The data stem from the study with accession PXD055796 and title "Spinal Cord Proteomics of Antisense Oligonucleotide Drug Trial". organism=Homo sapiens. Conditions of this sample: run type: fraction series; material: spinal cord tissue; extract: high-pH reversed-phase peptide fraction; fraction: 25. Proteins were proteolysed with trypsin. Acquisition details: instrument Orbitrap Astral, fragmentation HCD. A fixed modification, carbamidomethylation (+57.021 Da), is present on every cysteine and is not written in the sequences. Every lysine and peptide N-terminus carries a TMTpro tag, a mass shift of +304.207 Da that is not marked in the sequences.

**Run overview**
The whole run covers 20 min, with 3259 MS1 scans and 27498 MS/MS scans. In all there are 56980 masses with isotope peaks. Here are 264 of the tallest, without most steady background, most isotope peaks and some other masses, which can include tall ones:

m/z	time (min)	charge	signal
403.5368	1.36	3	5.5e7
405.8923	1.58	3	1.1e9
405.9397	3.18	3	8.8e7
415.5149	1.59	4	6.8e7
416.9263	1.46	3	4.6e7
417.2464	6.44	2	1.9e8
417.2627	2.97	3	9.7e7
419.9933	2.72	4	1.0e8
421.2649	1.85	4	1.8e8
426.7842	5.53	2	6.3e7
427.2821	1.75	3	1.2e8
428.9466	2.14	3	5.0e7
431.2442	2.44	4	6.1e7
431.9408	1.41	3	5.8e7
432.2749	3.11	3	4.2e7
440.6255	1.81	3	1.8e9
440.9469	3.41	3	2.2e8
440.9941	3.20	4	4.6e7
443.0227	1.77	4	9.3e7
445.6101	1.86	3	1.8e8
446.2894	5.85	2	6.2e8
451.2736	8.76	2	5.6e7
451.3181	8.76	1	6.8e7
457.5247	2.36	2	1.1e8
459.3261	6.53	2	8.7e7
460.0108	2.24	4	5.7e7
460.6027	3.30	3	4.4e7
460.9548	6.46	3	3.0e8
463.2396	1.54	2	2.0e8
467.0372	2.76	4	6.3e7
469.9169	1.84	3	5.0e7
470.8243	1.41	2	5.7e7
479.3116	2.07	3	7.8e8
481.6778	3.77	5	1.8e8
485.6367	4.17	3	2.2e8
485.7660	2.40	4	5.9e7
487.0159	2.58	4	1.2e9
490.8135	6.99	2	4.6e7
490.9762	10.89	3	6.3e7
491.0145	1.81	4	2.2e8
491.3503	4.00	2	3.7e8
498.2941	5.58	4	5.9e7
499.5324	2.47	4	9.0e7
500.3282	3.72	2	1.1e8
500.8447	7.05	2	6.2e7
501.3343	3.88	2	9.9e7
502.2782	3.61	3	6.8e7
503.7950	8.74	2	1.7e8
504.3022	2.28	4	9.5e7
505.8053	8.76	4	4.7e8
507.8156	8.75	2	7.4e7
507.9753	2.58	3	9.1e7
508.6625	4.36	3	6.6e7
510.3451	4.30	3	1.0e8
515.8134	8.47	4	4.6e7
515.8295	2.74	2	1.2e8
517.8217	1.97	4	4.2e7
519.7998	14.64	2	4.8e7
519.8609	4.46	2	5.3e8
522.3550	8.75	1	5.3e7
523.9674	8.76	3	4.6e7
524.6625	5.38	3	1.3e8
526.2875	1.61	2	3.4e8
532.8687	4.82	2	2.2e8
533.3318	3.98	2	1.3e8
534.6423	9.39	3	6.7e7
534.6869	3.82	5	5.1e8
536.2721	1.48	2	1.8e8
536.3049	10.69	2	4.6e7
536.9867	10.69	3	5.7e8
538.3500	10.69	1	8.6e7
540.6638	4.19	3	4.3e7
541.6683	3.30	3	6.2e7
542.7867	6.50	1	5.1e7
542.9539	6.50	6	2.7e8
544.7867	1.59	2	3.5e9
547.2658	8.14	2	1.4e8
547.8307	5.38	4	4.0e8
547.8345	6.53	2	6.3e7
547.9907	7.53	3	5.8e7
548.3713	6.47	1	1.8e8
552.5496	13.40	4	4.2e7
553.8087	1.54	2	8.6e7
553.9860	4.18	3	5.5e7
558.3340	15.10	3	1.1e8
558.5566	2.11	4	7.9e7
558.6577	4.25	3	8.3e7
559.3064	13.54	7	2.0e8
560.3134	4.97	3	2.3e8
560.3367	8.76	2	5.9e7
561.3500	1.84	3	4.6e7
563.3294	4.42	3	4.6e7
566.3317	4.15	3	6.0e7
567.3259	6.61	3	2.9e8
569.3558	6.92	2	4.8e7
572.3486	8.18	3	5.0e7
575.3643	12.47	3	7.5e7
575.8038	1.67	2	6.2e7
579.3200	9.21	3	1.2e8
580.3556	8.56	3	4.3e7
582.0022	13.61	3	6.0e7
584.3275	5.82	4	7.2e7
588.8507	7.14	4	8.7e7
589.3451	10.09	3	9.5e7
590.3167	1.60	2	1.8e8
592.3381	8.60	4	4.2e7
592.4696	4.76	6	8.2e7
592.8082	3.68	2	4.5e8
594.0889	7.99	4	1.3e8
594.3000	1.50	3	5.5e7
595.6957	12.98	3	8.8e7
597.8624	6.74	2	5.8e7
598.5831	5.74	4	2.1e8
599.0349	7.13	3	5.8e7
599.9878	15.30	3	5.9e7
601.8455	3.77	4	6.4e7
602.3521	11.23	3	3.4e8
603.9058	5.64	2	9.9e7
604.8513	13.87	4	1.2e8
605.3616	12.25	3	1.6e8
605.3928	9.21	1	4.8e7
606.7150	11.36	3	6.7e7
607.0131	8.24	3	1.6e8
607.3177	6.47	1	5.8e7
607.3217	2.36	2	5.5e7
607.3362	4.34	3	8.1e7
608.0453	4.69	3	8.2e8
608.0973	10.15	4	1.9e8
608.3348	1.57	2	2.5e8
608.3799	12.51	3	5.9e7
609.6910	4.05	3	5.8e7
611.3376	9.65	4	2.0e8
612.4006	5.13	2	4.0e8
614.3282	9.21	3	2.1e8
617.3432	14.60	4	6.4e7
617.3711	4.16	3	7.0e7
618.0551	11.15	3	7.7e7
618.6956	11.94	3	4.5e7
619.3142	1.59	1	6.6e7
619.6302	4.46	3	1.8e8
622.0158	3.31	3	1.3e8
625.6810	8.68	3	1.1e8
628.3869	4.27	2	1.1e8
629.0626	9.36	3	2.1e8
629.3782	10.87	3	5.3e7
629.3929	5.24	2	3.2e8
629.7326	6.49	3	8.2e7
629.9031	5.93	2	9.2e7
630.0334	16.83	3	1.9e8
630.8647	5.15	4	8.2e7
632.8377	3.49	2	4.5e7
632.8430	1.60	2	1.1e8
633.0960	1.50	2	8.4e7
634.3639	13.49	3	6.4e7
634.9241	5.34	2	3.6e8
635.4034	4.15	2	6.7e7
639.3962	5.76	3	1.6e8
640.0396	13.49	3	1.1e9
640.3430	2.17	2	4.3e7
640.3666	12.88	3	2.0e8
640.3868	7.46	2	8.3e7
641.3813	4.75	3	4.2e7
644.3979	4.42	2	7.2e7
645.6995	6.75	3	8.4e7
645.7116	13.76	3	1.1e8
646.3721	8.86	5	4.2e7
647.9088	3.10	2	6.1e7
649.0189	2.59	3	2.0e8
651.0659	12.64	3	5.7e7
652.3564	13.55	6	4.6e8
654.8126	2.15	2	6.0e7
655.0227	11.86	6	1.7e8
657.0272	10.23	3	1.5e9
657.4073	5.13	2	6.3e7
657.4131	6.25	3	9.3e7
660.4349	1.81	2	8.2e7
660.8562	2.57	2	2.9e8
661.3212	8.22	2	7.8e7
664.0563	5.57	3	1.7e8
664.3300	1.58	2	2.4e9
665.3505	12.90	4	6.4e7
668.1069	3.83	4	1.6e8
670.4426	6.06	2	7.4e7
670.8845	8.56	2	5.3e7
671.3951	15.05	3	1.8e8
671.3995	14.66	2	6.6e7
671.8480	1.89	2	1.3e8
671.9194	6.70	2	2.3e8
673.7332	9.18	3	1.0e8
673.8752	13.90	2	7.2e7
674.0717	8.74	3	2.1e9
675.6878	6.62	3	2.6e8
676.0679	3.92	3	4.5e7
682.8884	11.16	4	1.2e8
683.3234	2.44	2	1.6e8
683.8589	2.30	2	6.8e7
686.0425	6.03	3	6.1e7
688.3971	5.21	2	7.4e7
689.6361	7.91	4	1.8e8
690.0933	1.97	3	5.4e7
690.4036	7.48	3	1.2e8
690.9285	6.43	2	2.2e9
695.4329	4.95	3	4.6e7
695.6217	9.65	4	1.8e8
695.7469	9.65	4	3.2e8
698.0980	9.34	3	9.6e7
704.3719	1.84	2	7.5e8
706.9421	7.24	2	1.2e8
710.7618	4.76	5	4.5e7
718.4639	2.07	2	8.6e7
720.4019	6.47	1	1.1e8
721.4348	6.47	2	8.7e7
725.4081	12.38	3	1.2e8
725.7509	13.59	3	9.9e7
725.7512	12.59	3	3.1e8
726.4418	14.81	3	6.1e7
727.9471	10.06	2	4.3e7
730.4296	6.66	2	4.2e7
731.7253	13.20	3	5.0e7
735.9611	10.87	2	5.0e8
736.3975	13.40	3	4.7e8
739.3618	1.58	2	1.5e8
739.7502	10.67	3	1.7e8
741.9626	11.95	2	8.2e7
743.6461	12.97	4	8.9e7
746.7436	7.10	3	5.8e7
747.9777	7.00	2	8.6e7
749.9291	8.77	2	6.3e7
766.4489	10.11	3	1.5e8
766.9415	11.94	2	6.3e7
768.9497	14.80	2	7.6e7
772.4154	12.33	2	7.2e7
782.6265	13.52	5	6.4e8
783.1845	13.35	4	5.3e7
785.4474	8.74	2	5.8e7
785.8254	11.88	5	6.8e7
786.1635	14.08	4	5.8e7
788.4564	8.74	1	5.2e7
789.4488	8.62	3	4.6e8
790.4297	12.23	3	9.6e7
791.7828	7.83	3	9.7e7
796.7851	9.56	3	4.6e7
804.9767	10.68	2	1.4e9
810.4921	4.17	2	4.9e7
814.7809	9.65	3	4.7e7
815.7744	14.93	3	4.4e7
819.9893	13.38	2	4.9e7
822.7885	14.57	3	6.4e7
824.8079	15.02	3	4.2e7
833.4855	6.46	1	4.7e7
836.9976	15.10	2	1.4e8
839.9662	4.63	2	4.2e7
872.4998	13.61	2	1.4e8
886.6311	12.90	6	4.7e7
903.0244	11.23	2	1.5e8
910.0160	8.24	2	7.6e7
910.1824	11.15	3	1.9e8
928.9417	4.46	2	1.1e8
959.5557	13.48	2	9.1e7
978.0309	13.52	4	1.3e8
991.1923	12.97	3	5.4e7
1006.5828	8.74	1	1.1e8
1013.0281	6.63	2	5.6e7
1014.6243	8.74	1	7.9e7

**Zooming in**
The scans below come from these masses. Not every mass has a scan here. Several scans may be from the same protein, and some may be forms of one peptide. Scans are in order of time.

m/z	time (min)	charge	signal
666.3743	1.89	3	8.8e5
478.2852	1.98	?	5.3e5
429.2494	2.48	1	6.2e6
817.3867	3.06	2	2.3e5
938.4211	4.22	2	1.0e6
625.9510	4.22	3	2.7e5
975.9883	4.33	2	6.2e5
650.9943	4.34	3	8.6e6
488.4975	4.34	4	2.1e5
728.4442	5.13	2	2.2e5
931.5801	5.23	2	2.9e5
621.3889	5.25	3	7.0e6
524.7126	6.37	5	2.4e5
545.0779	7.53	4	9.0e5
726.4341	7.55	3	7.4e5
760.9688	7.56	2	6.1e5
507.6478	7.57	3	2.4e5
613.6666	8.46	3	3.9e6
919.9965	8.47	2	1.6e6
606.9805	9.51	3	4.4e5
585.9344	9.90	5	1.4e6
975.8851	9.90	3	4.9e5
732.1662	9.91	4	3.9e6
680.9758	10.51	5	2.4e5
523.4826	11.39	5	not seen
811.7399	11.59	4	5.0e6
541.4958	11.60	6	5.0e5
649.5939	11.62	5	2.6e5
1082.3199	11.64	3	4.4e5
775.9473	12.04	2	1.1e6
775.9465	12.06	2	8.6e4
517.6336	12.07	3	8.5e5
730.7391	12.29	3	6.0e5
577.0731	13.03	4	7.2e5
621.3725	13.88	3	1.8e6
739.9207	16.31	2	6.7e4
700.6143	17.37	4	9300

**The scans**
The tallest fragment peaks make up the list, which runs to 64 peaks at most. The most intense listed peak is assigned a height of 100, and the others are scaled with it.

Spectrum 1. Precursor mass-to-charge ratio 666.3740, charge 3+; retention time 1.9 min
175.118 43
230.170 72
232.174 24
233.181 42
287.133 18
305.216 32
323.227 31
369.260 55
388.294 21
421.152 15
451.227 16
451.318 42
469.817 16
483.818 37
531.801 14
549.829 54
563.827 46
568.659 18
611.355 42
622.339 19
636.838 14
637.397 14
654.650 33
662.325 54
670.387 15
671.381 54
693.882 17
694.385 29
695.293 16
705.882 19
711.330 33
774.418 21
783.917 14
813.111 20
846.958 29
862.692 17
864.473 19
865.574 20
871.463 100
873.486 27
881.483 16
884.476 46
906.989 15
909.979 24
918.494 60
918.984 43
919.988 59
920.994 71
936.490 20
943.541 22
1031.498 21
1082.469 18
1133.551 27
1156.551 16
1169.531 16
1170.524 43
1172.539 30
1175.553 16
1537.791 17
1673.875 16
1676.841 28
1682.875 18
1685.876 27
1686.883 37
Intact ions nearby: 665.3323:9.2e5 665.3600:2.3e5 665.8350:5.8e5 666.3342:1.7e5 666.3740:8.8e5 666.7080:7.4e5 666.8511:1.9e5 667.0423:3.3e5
Assignments:
| m/z | ion |
|---|---|
| 451.318 | y1 +K |
| 611.355 | y2 +C |
| 774.418 | y3 +Y |
| 871.463 | y4 +P |
| 1031.498 | y5 +C |
| 369.260 | b1^2+ +K |
| 865.574 | b2 +Q |
| 483.818 | b3^2+ +T |
| 563.827 | b4^2+ +C |
| 693.882 | b6^2+ +PY |
| 421.152 | internal CPY |
| 305.216 | whole tag |
| 694.385 | b6^2+ iso1 |
Likeliest peptide: KQTCPYCK
Match probability: 0.99
Lower-ranked matches: nothing close
From: E3 ubiquitin ligase RNF121 (RNF121, Q9H920) (or a close relative)

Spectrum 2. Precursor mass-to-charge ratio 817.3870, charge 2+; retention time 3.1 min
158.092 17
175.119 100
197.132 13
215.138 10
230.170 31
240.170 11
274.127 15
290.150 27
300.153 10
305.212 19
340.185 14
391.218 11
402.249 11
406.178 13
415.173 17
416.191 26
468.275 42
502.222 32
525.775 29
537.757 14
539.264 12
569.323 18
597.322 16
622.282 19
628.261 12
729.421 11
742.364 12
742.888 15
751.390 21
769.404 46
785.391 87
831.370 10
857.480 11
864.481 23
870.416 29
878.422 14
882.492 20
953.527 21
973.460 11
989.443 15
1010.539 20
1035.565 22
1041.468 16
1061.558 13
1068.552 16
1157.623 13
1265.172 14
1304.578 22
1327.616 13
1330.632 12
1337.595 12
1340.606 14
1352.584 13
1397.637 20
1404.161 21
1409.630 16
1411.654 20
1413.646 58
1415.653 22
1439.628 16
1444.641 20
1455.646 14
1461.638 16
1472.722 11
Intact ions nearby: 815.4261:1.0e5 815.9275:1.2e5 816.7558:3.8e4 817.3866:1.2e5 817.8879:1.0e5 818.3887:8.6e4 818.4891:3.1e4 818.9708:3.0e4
Assignments:
| m/z | ion |
|---|---|
| 175.119 | y1 +R |
| 290.150 | y2 +D |
| 468.275 | b1 +Y |
| 597.322 | b2 +E |
| 769.404 | b4 +AT |
| 882.492 | b5 +I |
| 953.527 | b6 +A |
| 1068.552 | b7 +D |
| 158.092 | y1-NH3 |
| 502.222 | y4-CH4SO |
| 973.460 | y9-CH4SO |
| 751.390 | b4-H2O |
| 864.481 | b5-H2O |
| 569.323 | a2 |
| 785.391 | parent-CH4SO^2+ |
| 300.153 | internal IAD |
| 305.212 | whole tag |
Likeliest peptide: YEATIADM(+15.99)EDR
Match probability: 0.99
Lower-ranked matches: nothing close
From: Myosin-14 (MYH14, Q7Z406)

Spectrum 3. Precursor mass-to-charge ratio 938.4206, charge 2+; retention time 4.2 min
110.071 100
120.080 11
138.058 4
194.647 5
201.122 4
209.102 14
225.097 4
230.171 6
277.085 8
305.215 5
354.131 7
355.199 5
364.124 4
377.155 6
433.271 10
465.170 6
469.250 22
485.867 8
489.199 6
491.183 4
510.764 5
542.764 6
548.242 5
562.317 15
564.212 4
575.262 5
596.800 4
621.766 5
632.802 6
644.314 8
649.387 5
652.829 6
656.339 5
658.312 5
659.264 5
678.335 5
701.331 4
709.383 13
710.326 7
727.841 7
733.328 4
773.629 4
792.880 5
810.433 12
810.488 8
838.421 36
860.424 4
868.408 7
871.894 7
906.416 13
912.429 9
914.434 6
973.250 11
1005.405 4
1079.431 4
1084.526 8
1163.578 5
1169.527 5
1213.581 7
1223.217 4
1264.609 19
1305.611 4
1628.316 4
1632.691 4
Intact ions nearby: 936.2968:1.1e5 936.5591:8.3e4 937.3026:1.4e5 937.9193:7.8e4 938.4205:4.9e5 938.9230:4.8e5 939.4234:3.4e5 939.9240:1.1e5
Assignments:
| m/z | ion |
|---|---|
| 548.242 | y5 |
| 433.271 | b1 +Q |
| 562.317 | b2 +E |
| 709.383 | b3 +F |
| 838.421 | b4 +E |
| 1084.526 | b6 +VM(+15.99) |
| 1213.581 | b7 +E |
| 733.328 | b9^2+ +DH |
| 810.433 | a4 |
| 906.416 | parent-CH4SO^2+ |
| 110.071 | imm H |
| 120.080 | imm F |
| 305.215 | whole tag |
Likeliest peptide: QEFEVM(+15.99)EDHAGTY
Match probability: 0.99
Lower-ranked matches: nothing close
From: Microtubule-associated protein tau (MAPT, P10636)

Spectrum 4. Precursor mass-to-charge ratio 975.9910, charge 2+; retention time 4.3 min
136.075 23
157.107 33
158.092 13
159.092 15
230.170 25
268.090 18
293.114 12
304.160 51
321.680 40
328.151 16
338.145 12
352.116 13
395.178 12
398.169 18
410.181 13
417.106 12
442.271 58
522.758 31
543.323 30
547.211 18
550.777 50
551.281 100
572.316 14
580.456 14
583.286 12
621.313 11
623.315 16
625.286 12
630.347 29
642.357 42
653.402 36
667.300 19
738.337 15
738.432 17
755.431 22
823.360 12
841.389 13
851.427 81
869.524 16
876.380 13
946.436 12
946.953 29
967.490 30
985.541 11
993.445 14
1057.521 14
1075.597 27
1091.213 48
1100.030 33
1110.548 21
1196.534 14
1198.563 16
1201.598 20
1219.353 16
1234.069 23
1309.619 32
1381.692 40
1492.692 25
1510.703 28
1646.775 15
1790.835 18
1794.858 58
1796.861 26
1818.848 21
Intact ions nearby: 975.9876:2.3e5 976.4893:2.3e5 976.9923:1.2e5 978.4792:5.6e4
Assignments:
| m/z | ion |
|---|---|
| 304.160 | y2 +ER |
| 667.300 | y5 +AYE |
| 738.337 | y6 +A |
| 851.427 | y7 +I |
| 1196.534 | y10 +ETD |
| 1309.619 | y11 +I |
| 442.271 | b1 +H |
| 755.431 | b4 +EAI |
| 550.777 | b7^2+ +ETD |
| 157.107 | y1-H2O |
| 158.092 | y1-NH3 |
| 543.323 | a2 |
| 136.075 | imm Y |
Likeliest peptide: HEAIETDIAAYEER
Match probability: 0.99
Lower-ranked matches: nothing close
From: Spectrin beta chain, non-erythrocytic 1 (SPTBN1, Q01082)

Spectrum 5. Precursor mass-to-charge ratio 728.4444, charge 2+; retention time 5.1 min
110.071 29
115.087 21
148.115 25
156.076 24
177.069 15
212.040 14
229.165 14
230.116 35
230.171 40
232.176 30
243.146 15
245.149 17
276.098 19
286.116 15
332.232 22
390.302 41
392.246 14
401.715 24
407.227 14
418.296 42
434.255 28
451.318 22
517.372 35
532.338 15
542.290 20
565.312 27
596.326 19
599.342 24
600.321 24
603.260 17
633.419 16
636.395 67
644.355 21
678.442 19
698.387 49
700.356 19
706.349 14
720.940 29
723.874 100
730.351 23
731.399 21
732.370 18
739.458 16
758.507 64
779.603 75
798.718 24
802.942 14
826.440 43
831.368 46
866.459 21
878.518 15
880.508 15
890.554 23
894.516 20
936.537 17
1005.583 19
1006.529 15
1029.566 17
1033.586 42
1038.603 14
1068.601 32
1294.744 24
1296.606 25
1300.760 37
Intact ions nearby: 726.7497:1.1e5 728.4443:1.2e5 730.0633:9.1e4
Assignments:
| m/z | ion |
|---|---|
| 451.318 | y1 +K |
| 698.387 | y3 +CS |
| 826.440 | y4 +Q |
| 1038.603 | y6 +VI |
| 418.296 | b1 +I |
| 517.372 | b2 +V |
| 758.507 | b4 +IQ |
| 1005.583 | b6 +CS |
| 390.302 | a1 |
Likeliest peptide: IVIQCSK
Match probability: 0.90
Lower-ranked matches: nothing close
From: VPS35 endosomal protein-sorting factor-like (VPS35L, Q7Z3J2)

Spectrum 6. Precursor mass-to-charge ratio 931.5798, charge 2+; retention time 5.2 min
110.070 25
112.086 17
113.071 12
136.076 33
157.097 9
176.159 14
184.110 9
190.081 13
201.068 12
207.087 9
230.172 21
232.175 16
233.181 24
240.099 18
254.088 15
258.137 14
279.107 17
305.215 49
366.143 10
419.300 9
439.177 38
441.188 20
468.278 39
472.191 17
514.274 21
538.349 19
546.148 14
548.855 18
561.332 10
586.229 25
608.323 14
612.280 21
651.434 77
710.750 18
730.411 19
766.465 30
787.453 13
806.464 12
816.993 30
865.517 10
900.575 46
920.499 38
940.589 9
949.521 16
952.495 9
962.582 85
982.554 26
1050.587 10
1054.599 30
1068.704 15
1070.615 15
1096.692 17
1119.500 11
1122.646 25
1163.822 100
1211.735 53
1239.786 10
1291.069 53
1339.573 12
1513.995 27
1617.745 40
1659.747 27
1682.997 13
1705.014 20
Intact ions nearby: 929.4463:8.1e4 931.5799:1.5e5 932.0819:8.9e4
Assignments:
| m/z | ion |
|---|---|
| 538.349 | y2 +SK |
| 651.434 | y3 +L |
| 766.465 | y4 +D |
| 865.517 | y5 +V |
| 962.582 | y6 +P |
| 468.278 | b1 +Y |
| 900.575 | b2 +K |
| 1096.692 | b4 +PV |
| 548.855 | b4^2+ |
| 1211.735 | b5 +D |
| 1068.704 | a4 |
| 136.076 | imm Y |
| 305.215 | whole tag |
Likeliest peptide: YKPVDLSK
Match probability: 0.99
Lower-ranked matches: nothing close
From: Microtubule-associated protein tau (MAPT, P10636)

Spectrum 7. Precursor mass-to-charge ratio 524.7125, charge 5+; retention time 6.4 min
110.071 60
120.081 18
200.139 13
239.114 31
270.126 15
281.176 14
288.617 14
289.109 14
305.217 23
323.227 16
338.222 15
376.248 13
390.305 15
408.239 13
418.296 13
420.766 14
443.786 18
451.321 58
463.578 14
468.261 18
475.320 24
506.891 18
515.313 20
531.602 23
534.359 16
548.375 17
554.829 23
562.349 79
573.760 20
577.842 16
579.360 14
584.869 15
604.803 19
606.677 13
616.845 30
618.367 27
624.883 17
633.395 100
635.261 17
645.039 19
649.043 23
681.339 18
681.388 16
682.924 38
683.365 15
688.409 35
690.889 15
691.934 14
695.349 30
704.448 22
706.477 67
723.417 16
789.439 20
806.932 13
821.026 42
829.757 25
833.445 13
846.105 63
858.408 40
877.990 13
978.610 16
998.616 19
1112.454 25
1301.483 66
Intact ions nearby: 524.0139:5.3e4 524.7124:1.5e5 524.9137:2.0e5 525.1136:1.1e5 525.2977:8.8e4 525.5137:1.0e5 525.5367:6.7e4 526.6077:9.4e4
Assignments:
| m/z | ion |
|---|---|
| 451.321 | y1 +K |
| 584.869 | y6^2+ |
| 633.395 | y7^2+ +P |
| 682.924 | y8^2+ +V |
| 649.043 | y13^3+ |
| 418.296 | b1 +I |
| 475.320 | b2 +G |
| 562.349 | b3 +S |
| 624.883 | y7-NH3^2+ |
| 390.305 | a1 |
| 534.359 | a3 |
| 110.071 | imm H |
| 305.217 | whole tag |
Likeliest peptide: IGSLDNITHVPGGGNKK
Match probability: 0.99
Lower-ranked matches: nothing close
From: Microtubule-associated protein tau (MAPT, P10636)

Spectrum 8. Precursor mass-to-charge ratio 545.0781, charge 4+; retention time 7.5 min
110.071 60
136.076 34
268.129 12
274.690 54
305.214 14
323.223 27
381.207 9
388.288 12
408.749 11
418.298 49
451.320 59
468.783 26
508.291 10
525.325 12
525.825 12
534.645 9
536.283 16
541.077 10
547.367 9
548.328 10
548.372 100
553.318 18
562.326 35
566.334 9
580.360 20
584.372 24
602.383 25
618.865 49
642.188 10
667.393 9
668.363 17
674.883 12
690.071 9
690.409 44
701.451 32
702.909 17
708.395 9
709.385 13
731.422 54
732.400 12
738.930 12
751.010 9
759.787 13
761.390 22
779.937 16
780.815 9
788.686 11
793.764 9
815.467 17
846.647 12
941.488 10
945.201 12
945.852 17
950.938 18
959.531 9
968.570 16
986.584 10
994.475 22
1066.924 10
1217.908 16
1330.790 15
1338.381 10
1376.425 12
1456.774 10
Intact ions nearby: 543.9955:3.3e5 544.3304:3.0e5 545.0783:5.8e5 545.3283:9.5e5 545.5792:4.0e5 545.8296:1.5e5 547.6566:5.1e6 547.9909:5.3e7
Assignments:
| m/z | ion |
|---|---|
| 451.320 | y1 +K |
| 548.372 | y2 +P |
| 274.690 | y2^2+ |
| 738.930 | y12^2+ |
| 418.298 | b1 +L |
| 602.383 | b3 +PS |
| 701.451 | b4 +V |
| 986.584 | b7 +PST |
| 562.326 | b8^2+ +H |
| 618.865 | b9^2+ +L |
| 667.393 | b10^2+ +P |
| 702.909 | b11^2+ +A |
| 731.422 | b12^2+ +G |
| 815.467 | b14^2+ +PA |
| 584.372 | b3-H2O |
| 968.570 | b7-H2O |
| 553.318 | b8-H2O^2+ |
| 536.283 | internal PSTHL |
| 110.071 | imm H |
| 305.214 | whole tag |
Likeliest peptide: LPSVPSTHLPAGPAPK
Match probability: 0.99
Lower-ranked matches: nothing close
From: Charged multivesicular body protein 4a (CHMP4A, Q9BY43)

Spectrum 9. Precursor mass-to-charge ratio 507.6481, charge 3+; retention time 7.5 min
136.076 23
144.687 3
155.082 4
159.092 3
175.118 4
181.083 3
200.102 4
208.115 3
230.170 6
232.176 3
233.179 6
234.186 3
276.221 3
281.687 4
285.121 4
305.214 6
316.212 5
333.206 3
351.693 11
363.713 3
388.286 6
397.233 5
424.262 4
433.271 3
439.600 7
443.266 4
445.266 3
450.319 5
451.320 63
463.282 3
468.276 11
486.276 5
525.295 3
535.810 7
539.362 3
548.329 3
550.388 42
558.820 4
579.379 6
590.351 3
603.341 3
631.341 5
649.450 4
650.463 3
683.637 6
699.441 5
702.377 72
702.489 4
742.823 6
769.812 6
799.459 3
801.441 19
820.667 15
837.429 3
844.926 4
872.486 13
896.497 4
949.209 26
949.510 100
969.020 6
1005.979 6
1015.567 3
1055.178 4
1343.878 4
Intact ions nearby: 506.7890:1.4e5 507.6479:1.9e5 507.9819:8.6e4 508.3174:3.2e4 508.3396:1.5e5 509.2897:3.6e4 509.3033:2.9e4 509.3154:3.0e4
Assignments:
| m/z | ion |
|---|---|
| 451.320 | y1 +K |
| 550.388 | y2 +V |
| 649.450 | y3 +V |
| 468.276 | b1 +Y |
| 631.341 | b2 +Y |
| 702.377 | b3 +A |
| 801.441 | b4 +V |
| 872.486 | b5 +A |
| 603.341 | a2 |
| 136.076 | imm Y |
| 305.214 | whole tag |
Likeliest peptide: YYAVAVVK
Match probability: 0.99
Lower-ranked matches: nothing close
From: Serotransferrin (TF, P02787) (or a close relative)

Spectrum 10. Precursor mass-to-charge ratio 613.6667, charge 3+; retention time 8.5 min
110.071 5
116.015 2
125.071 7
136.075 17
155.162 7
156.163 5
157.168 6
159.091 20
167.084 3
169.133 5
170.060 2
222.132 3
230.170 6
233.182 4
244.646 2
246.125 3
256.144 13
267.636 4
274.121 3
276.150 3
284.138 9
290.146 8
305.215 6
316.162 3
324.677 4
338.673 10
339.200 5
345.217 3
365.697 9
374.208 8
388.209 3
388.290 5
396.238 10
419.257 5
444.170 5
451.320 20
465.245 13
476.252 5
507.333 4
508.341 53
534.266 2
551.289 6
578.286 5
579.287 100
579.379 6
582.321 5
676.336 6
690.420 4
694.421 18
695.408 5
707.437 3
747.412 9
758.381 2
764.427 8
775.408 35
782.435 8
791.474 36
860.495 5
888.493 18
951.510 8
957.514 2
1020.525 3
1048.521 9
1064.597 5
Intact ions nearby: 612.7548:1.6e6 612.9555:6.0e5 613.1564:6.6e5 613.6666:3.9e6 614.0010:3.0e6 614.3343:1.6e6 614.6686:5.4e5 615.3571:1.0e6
Assignments:
| m/z | ion |
|---|---|
| 451.320 | y1 +K |
| 508.341 | y2 +G |
| 694.421 | y3 +W |
| 791.474 | y4 +P |
| 396.238 | y4^2+ |
| 951.510 | y5 +C |
| 476.252 | y5^2+ |
| 1064.597 | y6 +L |
| 465.245 | b1 +C |
| 579.287 | b2 +N |
| 676.336 | b3 +P |
| 775.408 | b4 +V |
| 888.493 | b5 +L |
| 1048.521 | b6 +C |
| 339.200 | y3-NH3^2+ |
| 758.381 | b4-NH3 |
| 551.289 | a2 |
| 747.412 | a4 |
| 860.495 | a5 |
| 1020.525 | a6 |
| 246.125 | internal LC-CO |
| 256.144 | internal PW-CO |
| 274.121 | internal LC |
| 284.138 | internal PW |
| 444.170 | internal CPW |
| 159.091 | imm W |
| 305.215 | whole tag |
Likeliest peptide: CNPVLCPWGK
Match probability: 0.99
Lower-ranked matches: nothing close
From: S-formylglutathione hydrolase (ESD, P10768)

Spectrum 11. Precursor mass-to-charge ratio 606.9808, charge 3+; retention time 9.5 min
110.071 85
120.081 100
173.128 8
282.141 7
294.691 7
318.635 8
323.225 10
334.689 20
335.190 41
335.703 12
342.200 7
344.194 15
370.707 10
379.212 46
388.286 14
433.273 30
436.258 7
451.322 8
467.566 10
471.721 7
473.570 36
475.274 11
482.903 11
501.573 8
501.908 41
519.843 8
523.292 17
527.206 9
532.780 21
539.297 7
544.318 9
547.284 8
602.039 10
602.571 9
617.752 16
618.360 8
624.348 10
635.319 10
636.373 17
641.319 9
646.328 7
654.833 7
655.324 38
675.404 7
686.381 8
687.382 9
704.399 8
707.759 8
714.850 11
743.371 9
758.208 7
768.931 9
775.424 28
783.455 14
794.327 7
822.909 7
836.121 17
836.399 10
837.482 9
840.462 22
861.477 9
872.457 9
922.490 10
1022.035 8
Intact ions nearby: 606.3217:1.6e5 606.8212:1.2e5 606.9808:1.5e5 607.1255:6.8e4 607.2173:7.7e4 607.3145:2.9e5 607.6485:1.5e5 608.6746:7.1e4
Assignments:
| m/z | ion |
|---|---|
| 624.348 | y7 |
| 436.258 | b1 +M |
| 523.292 | b2 +S |
| 636.373 | b3 +I |
| 840.462 | b5 +FG |
| 532.780 | b7^2+ +HS |
| 655.324 | b10^2+ +MGG |
| 618.360 | b3-H2O |
| 646.328 | b10-H2O^2+ |
| 714.850 | b11-H2O^2+ |
| 379.212 | internal HGAL |
| 110.071 | imm H |
| 120.081 | imm F |
Likeliest peptide: MSIFGHSMGGHGALI
Match probability: 0.99
Lower-ranked matches: nothing close
From: S-formylglutathione hydrolase (ESD, P10768)

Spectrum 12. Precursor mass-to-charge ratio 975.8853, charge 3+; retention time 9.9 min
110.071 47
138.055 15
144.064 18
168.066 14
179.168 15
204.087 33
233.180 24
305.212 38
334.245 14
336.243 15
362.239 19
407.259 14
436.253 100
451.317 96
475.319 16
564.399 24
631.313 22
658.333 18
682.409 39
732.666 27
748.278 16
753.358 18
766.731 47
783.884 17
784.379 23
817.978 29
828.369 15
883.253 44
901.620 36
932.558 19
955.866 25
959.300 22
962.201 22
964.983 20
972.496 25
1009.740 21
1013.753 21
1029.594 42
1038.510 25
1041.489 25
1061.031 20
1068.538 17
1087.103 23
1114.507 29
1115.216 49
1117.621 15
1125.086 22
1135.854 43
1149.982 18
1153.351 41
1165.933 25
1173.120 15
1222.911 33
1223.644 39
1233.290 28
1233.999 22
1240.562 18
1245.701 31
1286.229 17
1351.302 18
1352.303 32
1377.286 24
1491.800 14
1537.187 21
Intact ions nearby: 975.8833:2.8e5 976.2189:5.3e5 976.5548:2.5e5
Assignments:
| m/z | ion |
|---|---|
| 451.317 | y1 +K |
| 564.399 | y2 +I |
| 1245.701 | y20^2+ |
| 436.253 | b1 +M |
| 658.333 | b10^2+ |
| 783.884 | b12^2+ +HN |
| 1068.538 | b17^2+ |
| 1125.086 | b18^2+ +L |
| 1173.120 | b19-NH3^2+ |
| 110.071 | imm H |
| 305.212 | whole tag |
| 784.379 | b12^2+ iso1 |
Likeliest peptide: MPLATSTDHGHNLQTVQLLIK
Match probability: 0.90
Lower-ranked matches: nothing close
From: Spectrin beta chain, non-erythrocytic 1 (SPTBN1, Q01082)

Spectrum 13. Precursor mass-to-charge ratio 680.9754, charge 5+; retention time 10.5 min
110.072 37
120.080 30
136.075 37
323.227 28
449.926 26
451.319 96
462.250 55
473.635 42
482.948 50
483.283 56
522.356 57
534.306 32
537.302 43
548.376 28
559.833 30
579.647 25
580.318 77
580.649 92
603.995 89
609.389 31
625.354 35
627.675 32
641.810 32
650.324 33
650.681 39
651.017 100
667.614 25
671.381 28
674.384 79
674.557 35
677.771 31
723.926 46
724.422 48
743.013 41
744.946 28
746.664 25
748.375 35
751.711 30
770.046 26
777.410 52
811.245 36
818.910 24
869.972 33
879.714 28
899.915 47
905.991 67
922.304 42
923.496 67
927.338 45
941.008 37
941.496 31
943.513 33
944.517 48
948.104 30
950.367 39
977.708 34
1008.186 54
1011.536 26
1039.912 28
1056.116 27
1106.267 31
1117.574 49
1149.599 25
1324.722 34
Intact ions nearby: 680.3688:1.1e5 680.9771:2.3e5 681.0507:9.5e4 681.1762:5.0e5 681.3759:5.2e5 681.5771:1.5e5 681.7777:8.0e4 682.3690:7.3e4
Assignments:
| m/z | ion |
|---|---|
| 451.319 | y1 +K |
| 522.356 | y2 +A |
| 609.389 | y3 +S |
| 923.496 | y6 +PGC |
| 462.250 | y6^2+ |
| 625.354 | y9^2+ +VNL |
| 674.384 | b6^2+ |
| 449.926 | b6^3+ |
| 723.926 | b7^2+ +V |
| 482.948 | b7^3+ |
| 537.302 | b8^3+ +Y |
| 869.972 | b9^2+ +E |
| 580.318 | b9^3+ |
| 603.995 | b10^3+ +A |
| 941.008 | b11^2+ +A |
| 627.675 | b11^3+ |
| 1011.536 | b13-NH3^2+ |
| 110.072 | imm H |
| 136.075 | imm Y |
| 483.283 | b7^3+ iso1 |
| 580.649 | b9^3+ iso1 |
| 724.422 | b7^2+ iso1 |
Likeliest peptide: NKHEMVVYEAASAIVNLPGCSAK
Match probability: 0.99
Lower-ranked matches: nothing close
From: Coatomer subunit gamma-1 (COPG1, Q9Y678)

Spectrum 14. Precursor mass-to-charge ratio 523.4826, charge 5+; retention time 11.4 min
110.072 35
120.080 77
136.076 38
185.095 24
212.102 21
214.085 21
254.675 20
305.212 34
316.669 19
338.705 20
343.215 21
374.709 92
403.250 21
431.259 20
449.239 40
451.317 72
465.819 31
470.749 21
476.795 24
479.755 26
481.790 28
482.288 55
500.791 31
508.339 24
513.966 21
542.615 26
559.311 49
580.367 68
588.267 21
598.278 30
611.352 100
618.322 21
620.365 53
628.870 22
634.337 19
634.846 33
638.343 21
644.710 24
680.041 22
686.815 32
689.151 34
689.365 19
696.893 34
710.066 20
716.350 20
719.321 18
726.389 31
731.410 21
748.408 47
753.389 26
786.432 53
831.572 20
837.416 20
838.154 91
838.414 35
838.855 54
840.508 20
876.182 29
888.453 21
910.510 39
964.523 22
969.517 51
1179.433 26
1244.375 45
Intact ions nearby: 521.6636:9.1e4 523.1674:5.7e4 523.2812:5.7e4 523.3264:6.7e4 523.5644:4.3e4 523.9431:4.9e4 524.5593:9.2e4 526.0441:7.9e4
Assignments:
| m/z | ion |
|---|---|
| 451.317 | y1 +K |
| 580.367 | y2 +E |
| 840.508 | y4 +LF |
| 634.337 | b9^2+ |
| 888.453 | y13-NH3^2+ |
| 120.080 | imm F |
| 136.076 | imm Y |
| 305.212 | whole tag |
Likeliest peptide: YVRPGGGFEPNFM(+15.99)LFEK selected as M+1
Match probability: 0.25
Lower-ranked matches: nothing close
From: Glutathione peroxidase 1 (GPX1, P07203), if the peptide is right

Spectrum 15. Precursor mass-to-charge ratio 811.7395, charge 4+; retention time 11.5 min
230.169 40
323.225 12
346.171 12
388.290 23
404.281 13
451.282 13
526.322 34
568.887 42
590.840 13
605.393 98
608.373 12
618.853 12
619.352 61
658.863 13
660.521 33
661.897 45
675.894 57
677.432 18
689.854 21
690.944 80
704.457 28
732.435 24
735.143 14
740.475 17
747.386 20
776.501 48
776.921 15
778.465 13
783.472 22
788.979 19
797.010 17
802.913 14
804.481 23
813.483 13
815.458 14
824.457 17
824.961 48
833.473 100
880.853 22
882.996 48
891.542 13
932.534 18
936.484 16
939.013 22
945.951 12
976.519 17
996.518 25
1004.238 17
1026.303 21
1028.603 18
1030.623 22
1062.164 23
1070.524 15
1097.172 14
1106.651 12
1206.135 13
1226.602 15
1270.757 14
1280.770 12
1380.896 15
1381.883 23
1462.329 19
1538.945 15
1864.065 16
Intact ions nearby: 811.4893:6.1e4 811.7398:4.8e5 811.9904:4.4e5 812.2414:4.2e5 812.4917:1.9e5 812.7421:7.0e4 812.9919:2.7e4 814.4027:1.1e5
Assignments:
| m/z | ion |
|---|---|
| 605.393 | y3 +PGK |
| 704.457 | y4 +V |
| 568.887 | y5^2+ +K |
| 1380.896 | y7 +PF |
| 690.944 | y7^2+ |
| 740.475 | y8^2+ +V |
| 1097.172 | y15^2+ |
| 526.322 | b4^2+ |
| 590.840 | b5^2+ +E |
| 619.352 | b6^2+ +G |
| 675.894 | b7^2+ +L |
| 732.435 | b8^2+ +L |
| 833.473 | b10^2+ +SD |
| 882.996 | b11^2+ +V |
| 1864.065 | b12 +V |
| 932.534 | b12^2+ |
| 1270.757 | b15^2+ +PFK |
| 824.457 | b10-H2O^2+ |
| 824.961 | b10-NH3^2+ |
| 677.432 | internal PFK |
| 776.501 | internal VPFK |
Likeliest peptide: KAQDEGLLSDVVPFKVPGK
Match probability: 0.99
Lower-ranked matches: nothing close
From: Trifunctional enzyme subunit beta, mitochondrial (HADHB, P55084)

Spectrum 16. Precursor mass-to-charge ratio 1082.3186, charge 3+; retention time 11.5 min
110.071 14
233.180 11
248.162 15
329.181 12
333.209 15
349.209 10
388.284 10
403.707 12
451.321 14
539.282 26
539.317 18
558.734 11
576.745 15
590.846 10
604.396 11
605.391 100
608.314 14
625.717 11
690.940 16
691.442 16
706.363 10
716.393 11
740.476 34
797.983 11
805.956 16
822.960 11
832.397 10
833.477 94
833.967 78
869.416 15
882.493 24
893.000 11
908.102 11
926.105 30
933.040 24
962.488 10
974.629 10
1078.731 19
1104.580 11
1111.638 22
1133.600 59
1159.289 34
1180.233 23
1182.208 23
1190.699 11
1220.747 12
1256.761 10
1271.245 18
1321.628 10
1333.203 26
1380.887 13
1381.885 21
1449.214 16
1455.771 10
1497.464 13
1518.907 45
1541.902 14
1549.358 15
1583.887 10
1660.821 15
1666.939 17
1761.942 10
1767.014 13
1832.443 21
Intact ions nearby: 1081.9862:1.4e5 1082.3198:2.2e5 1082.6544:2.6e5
Assignments:
| m/z | ion |
|---|---|
| 451.321 | y1 +K |
| 605.391 | y3 +PG |
| 1380.887 | y7 |
| 690.940 | y7^2+ |
| 740.476 | y8^2+ +V |
| 590.846 | b5^2+ |
| 833.477 | b10^2+ |
| 691.442 | y7^2+ iso1 |
| 1381.885 | y7 iso1 |
Likeliest peptide: KAQDEGLLSDVVPFKVPGK selected as M+1
Match probability: 0.85
Lower-ranked matches: nothing close
From: Trifunctional enzyme subunit beta, mitochondrial (HADHB, P55084)

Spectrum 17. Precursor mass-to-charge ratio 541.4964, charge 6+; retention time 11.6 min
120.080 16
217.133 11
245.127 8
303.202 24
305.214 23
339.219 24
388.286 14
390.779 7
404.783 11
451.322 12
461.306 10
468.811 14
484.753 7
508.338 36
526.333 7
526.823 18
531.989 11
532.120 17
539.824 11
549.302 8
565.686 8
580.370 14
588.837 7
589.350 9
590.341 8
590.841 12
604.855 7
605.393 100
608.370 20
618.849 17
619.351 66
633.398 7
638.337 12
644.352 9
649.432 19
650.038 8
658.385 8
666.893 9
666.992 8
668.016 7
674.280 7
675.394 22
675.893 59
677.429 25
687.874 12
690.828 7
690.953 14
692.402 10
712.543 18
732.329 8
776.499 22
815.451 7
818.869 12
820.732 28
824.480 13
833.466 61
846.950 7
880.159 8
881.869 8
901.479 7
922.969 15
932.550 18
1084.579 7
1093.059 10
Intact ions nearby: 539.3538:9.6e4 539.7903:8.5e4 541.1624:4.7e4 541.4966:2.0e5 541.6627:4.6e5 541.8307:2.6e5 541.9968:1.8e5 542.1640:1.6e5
The same neutral mass as scan 15, at another charge and at about the same time. Recurring here: scan 15's b4^2+, b5^2+, b6^2+, b7^2+, b10^2+, b12^2+, y3 and y7^2+.
Assignments:
| m/z | ion |
|---|---|
| 451.322 | y1 +K |
| 508.338 | y2 +G |
| 605.393 | y3 +P |
| 303.202 | y3^2+ |
| 690.953 | y7^2+ |
| 404.783 | b2^2+ +KA |
| 468.811 | b3^2+ +Q |
| 526.333 | b4^2+ +D |
| 590.841 | b5^2+ +E |
| 619.351 | b6^2+ +G |
| 675.893 | b7^2+ +L |
| 833.466 | b10^2+ +LSD |
| 932.550 | b12^2+ +VV |
| 666.893 | b7-H2O^2+ |
| 824.480 | b10-H2O^2+ |
| 217.133 | internal PF-CO |
| 245.127 | internal PF |
| 677.429 | internal PFK |
| 776.499 | internal VPFK |
| 120.080 | imm F |
| 305.214 | whole tag |
Likeliest peptide: KAQDEGLLSDVVPFKVPGK
Match probability: 0.99
Lower-ranked matches: nothing close
From: Trifunctional enzyme subunit beta, mitochondrial (HADHB, P55084)

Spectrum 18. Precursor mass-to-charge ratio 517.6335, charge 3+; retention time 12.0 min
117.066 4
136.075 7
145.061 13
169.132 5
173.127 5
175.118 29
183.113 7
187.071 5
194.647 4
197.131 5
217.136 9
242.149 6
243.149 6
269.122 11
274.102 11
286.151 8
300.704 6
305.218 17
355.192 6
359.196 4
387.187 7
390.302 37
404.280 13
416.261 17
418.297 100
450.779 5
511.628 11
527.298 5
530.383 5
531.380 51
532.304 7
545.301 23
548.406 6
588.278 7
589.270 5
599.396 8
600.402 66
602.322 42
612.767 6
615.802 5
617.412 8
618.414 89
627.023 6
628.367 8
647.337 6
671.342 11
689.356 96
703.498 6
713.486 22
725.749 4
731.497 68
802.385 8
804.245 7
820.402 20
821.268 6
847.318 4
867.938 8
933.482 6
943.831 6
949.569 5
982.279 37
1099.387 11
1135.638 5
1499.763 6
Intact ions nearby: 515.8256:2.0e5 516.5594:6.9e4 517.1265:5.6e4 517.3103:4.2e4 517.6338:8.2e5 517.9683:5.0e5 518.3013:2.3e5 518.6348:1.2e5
Assignments:
| m/z | ion |
|---|---|
| 175.118 | y1 +R |
| 416.261 | y3 +LQ |
| 545.301 | y4 +E |
| 602.322 | y5 +G |
| 689.356 | y6 +S |
| 820.402 | y7 +M |
| 933.482 | y8 +L |
| 418.297 | b1 +L |
| 531.380 | b2 +I |
| 618.414 | b3 +S |
| 731.497 | b4 +L |
| 949.569 | b6 +MS |
| 1135.638 | b8 +GE |
| 286.151 | y2-NH3 |
| 527.298 | y4-H2O |
| 671.342 | y6-H2O |
| 802.385 | y7-H2O |
| 600.402 | b3-H2O |
| 713.486 | b4-H2O |
| 390.302 | a1 |
| 703.498 | a4 |
| 511.628 | parent-H2O^3+ |
| 117.066 | internal SG-CO |
| 145.061 | internal SG |
| 187.071 | internal GE |
| 242.149 | internal LQ |
| 274.102 | internal SGE |
| 387.187 | internal SGEL |
Likeliest peptide: LISLMSGELQR
Match probability: 0.99
Lower-ranked matches: nothing close
From: C2 domain-containing protein 5 (C2CD5, Q86YS7)

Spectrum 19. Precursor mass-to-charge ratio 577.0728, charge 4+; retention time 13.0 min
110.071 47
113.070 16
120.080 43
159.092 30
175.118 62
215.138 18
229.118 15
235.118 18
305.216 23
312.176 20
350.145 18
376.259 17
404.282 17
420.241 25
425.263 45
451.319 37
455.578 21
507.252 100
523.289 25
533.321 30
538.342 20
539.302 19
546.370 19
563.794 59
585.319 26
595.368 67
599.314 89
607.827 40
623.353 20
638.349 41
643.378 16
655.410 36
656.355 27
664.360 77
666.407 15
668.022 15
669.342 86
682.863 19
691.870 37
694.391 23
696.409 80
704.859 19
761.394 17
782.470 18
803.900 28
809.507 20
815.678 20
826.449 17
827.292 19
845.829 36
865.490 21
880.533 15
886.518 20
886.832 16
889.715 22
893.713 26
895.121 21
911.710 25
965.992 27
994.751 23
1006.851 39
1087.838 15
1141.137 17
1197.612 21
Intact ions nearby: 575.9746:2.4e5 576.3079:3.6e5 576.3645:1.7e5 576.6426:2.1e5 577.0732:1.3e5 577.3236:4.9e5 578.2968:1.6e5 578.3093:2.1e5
Assignments:
| m/z | ion |
|---|---|
| 175.118 | y1 +R |
| 312.176 | y2 +H |
| 425.263 | y3 +L |
| 538.342 | y4 +L |
| 595.368 | y5 +G |
| 696.409 | y6 +T |
| 880.533 | y8 +AL |
| 420.241 | b1 +D |
| 533.321 | b2 +L |
| 664.360 | b3 +M |
| 507.252 | b6^2+ +PHD |
| 563.794 | b7^2+ +L |
| 1197.612 | b8 +A |
| 599.314 | b8^2+ |
| 669.342 | b9-NH3^2+ |
| 704.859 | b10-NH3^2+ |
| 215.138 | internal LT |
| 229.118 | internal DL |
| 235.118 | internal PH |
| 350.145 | internal PHD |
| 110.071 | imm H |
Likeliest peptide: DLMPHDLAR(+0.98)AALTGLLHR
Match probability: 0.90
Lower-ranked matches: nothing close
From: Trifunctional enzyme subunit beta, mitochondrial (HADHB, P55084)

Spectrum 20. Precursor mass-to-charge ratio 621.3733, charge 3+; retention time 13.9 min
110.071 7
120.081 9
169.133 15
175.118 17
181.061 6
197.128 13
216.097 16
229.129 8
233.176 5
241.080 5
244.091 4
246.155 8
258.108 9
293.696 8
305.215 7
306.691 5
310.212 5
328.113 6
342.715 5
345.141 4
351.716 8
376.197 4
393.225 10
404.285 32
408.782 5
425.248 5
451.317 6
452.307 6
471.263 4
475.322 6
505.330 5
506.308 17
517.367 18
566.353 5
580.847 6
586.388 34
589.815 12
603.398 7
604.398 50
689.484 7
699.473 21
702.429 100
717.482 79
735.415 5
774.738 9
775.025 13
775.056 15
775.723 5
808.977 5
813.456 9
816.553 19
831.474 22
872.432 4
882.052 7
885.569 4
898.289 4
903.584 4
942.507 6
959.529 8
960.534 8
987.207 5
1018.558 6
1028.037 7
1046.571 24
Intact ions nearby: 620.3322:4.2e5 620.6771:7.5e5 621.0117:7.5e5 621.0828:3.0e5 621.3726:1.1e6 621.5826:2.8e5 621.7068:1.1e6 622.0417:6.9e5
Assignments:
| m/z | ion |
|---|---|
| 175.118 | y1 +R |
| 246.155 | y2 +A |
| 393.225 | y3 +F |
| 506.308 | y4 +L |
| 702.429 | y6 +PV |
| 351.716 | y6^2+ |
| 831.474 | y7 +E |
| 959.529 | y8 +Q |
| 1046.571 | y9 +S |
| 404.285 | b1 +V |
| 517.367 | b2 +I |
| 604.398 | b3 +S |
| 717.482 | b4 +L |
| 816.553 | b5 +V |
| 903.584 | b6 +S |
| 229.129 | y2-NH3 |
| 376.197 | y3-NH3 |
| 813.456 | y7-H2O |
| 942.507 | y8-NH3 |
| 471.263 | y8-H2O^2+ |
| 586.388 | b3-H2O |
| 699.473 | b4-H2O |
| 885.569 | b6-H2O |
| 689.484 | a4 |
| 169.133 | internal PV-CO |
| 197.128 | internal PV |
| 216.097 | internal SQ |
| 258.108 | internal QE |
| 310.212 | internal PVL |
| 345.141 | internal SQE |
| 120.081 | imm F |
| 305.215 | whole tag |
| 960.534 | y8 iso1 |
Likeliest peptide: VISLVSQEPVLFAR
Match probability: 0.99
Lower-ranked matches: nothing close
From: ABC-type oligopeptide transporter ABCB9 (ABCB9, Q9NP78)

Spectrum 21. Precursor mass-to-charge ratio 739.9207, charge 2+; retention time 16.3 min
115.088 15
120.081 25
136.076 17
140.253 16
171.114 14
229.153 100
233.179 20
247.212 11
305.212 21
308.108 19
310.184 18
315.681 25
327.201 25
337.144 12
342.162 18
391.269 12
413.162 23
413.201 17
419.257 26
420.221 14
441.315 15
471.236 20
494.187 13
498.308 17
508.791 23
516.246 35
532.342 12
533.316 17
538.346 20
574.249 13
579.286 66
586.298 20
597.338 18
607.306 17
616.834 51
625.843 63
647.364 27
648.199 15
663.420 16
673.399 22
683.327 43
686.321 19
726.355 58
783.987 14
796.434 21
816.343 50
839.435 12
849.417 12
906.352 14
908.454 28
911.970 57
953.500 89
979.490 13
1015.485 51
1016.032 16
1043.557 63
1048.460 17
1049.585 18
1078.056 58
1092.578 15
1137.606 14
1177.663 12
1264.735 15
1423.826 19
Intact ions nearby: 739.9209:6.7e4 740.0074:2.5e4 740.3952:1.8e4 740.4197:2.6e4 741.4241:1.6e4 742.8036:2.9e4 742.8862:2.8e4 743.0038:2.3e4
Assignments:
| m/z | ion |
|---|---|
| 229.153 | y2 +PI |
| 419.257 | b1 +N |
| 579.286 | b2 +C |
| 726.355 | b3 +F |
| 839.435 | b4 +L |
| 953.500 | b5 +N |
| 1137.606 | b7 +LA |
| 1043.557 | y9-NH3 |
| 391.269 | a1 |
| 120.081 | imm F |
| 305.212 | whole tag |
Likeliest peptide: NCFLNLAIPI
Match probability: 0.99
Lower-ranked matches: nothing close
From: Ubiquitin-like modifier-activating enzyme 6 (UBA6, A0AVT1)

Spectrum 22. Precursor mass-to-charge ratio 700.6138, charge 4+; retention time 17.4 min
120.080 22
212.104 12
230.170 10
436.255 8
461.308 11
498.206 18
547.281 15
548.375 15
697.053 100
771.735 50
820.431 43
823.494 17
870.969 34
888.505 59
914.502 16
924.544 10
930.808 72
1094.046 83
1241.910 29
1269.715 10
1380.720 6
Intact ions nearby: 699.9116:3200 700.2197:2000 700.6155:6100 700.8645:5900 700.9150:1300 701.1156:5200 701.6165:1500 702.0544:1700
Assignments: none made
Likeliest peptide: no peptide assigned

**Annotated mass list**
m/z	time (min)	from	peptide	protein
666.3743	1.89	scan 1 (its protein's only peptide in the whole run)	KQTCPYCK	RNF121 (or a close relative) (rests on one peptide)
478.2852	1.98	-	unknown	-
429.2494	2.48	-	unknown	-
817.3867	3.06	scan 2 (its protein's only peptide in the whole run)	YEATIADM(+15.99)EDR	MYH14 (rests on one peptide)
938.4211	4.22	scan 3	QEFEVM(+15.99)EDHAGTY	MAPT
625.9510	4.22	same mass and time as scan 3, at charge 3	QEFEVM(+15.99)EDHAGTY	MAPT
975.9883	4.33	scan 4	HEAIETDIAAYEER	SPTBN1
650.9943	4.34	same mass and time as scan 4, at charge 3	HEAIETDIAAYEER	SPTBN1
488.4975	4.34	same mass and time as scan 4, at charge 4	HEAIETDIAAYEER	SPTBN1
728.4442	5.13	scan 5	IVIQCSK	VPS35L
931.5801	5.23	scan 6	YKPVDLSK	MAPT
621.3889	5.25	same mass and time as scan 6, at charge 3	YKPVDLSK	MAPT
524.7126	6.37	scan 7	IGSLDNITHVPGGGNKK	MAPT
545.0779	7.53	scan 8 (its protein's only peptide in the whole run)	LPSVPSTHLPAGPAPK	CHMP4A (rests on one peptide)
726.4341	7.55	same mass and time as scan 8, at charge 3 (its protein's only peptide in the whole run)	LPSVPSTHLPAGPAPK	CHMP4A (rests on one peptide)
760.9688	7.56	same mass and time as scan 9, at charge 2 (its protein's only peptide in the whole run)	YYAVAVVK	TF (or a close relative) (rests on one peptide)
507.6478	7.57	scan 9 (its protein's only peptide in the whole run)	YYAVAVVK	TF (or a close relative) (rests on one peptide)
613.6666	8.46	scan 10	CNPVLCPWGK	ESD
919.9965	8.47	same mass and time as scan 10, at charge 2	CNPVLCPWGK	ESD
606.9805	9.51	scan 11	MSIFGHSMGGHGALI	ESD
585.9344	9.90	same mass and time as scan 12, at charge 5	MPLATSTDHGHNLQTVQLLIK	SPTBN1
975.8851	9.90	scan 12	MPLATSTDHGHNLQTVQLLIK	SPTBN1
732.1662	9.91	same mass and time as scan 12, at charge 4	MPLATSTDHGHNLQTVQLLIK	SPTBN1
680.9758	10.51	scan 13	NKHEMVVYEAASAIVNLPGCSAK	COPG1
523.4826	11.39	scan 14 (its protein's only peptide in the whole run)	YVRPGGGFEPNFM(+15.99)LFEK selected as M+1 (only a guess)	GPX1, if the peptide is right (rests on one peptide)
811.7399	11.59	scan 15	KAQDEGLLSDVVPFKVPGK	HADHB
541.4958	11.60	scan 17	KAQDEGLLSDVVPFKVPGK	HADHB
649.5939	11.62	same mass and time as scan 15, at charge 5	KAQDEGLLSDVVPFKVPGK	HADHB
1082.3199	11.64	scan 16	KAQDEGLLSDVVPFKVPGK selected as M+1	HADHB
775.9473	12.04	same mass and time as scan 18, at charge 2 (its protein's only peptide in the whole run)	LISLMSGELQR	C2CD5 (rests on one peptide)
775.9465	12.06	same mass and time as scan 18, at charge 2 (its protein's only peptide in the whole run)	LISLMSGELQR	C2CD5 (rests on one peptide)
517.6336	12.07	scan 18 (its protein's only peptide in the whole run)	LISLMSGELQR	C2CD5 (rests on one peptide)
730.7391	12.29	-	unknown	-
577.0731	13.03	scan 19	DLMPHDLAR(+0.98)AALTGLLHR	HADHB
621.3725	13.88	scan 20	VISLVSQEPVLFAR	ABCB9
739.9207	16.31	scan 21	NCFLNLAIPI	UBA6
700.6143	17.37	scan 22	unknown	-

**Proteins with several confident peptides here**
- Scans 3, 6 and 7: 3 peptides of Microtubule-associated protein tau (MAPT, P10636). These scans cover residues 6-18, 627-634 and 671-687 of its 758 residues.
- Scans 4 and 12: 2 peptides of Spectrin beta chain, non-erythrocytic 1 (SPTBN1, Q01082). These scans cover residues 464-477 and 1505-1525 of its 2364 residues.
- Scans 10 and 11: 2 peptides of S-formylglutathione hydrolase (ESD, P10768). These scans cover residues 143-157 and 176-185 of its 282 residues.
- Scans 15, 16, 17 and 19: 2 peptides of Trifunctional enzyme subunit beta, mitochondrial (HADHB, P55084). These scans cover residues 73-90 and 254-272 of its 474 residues.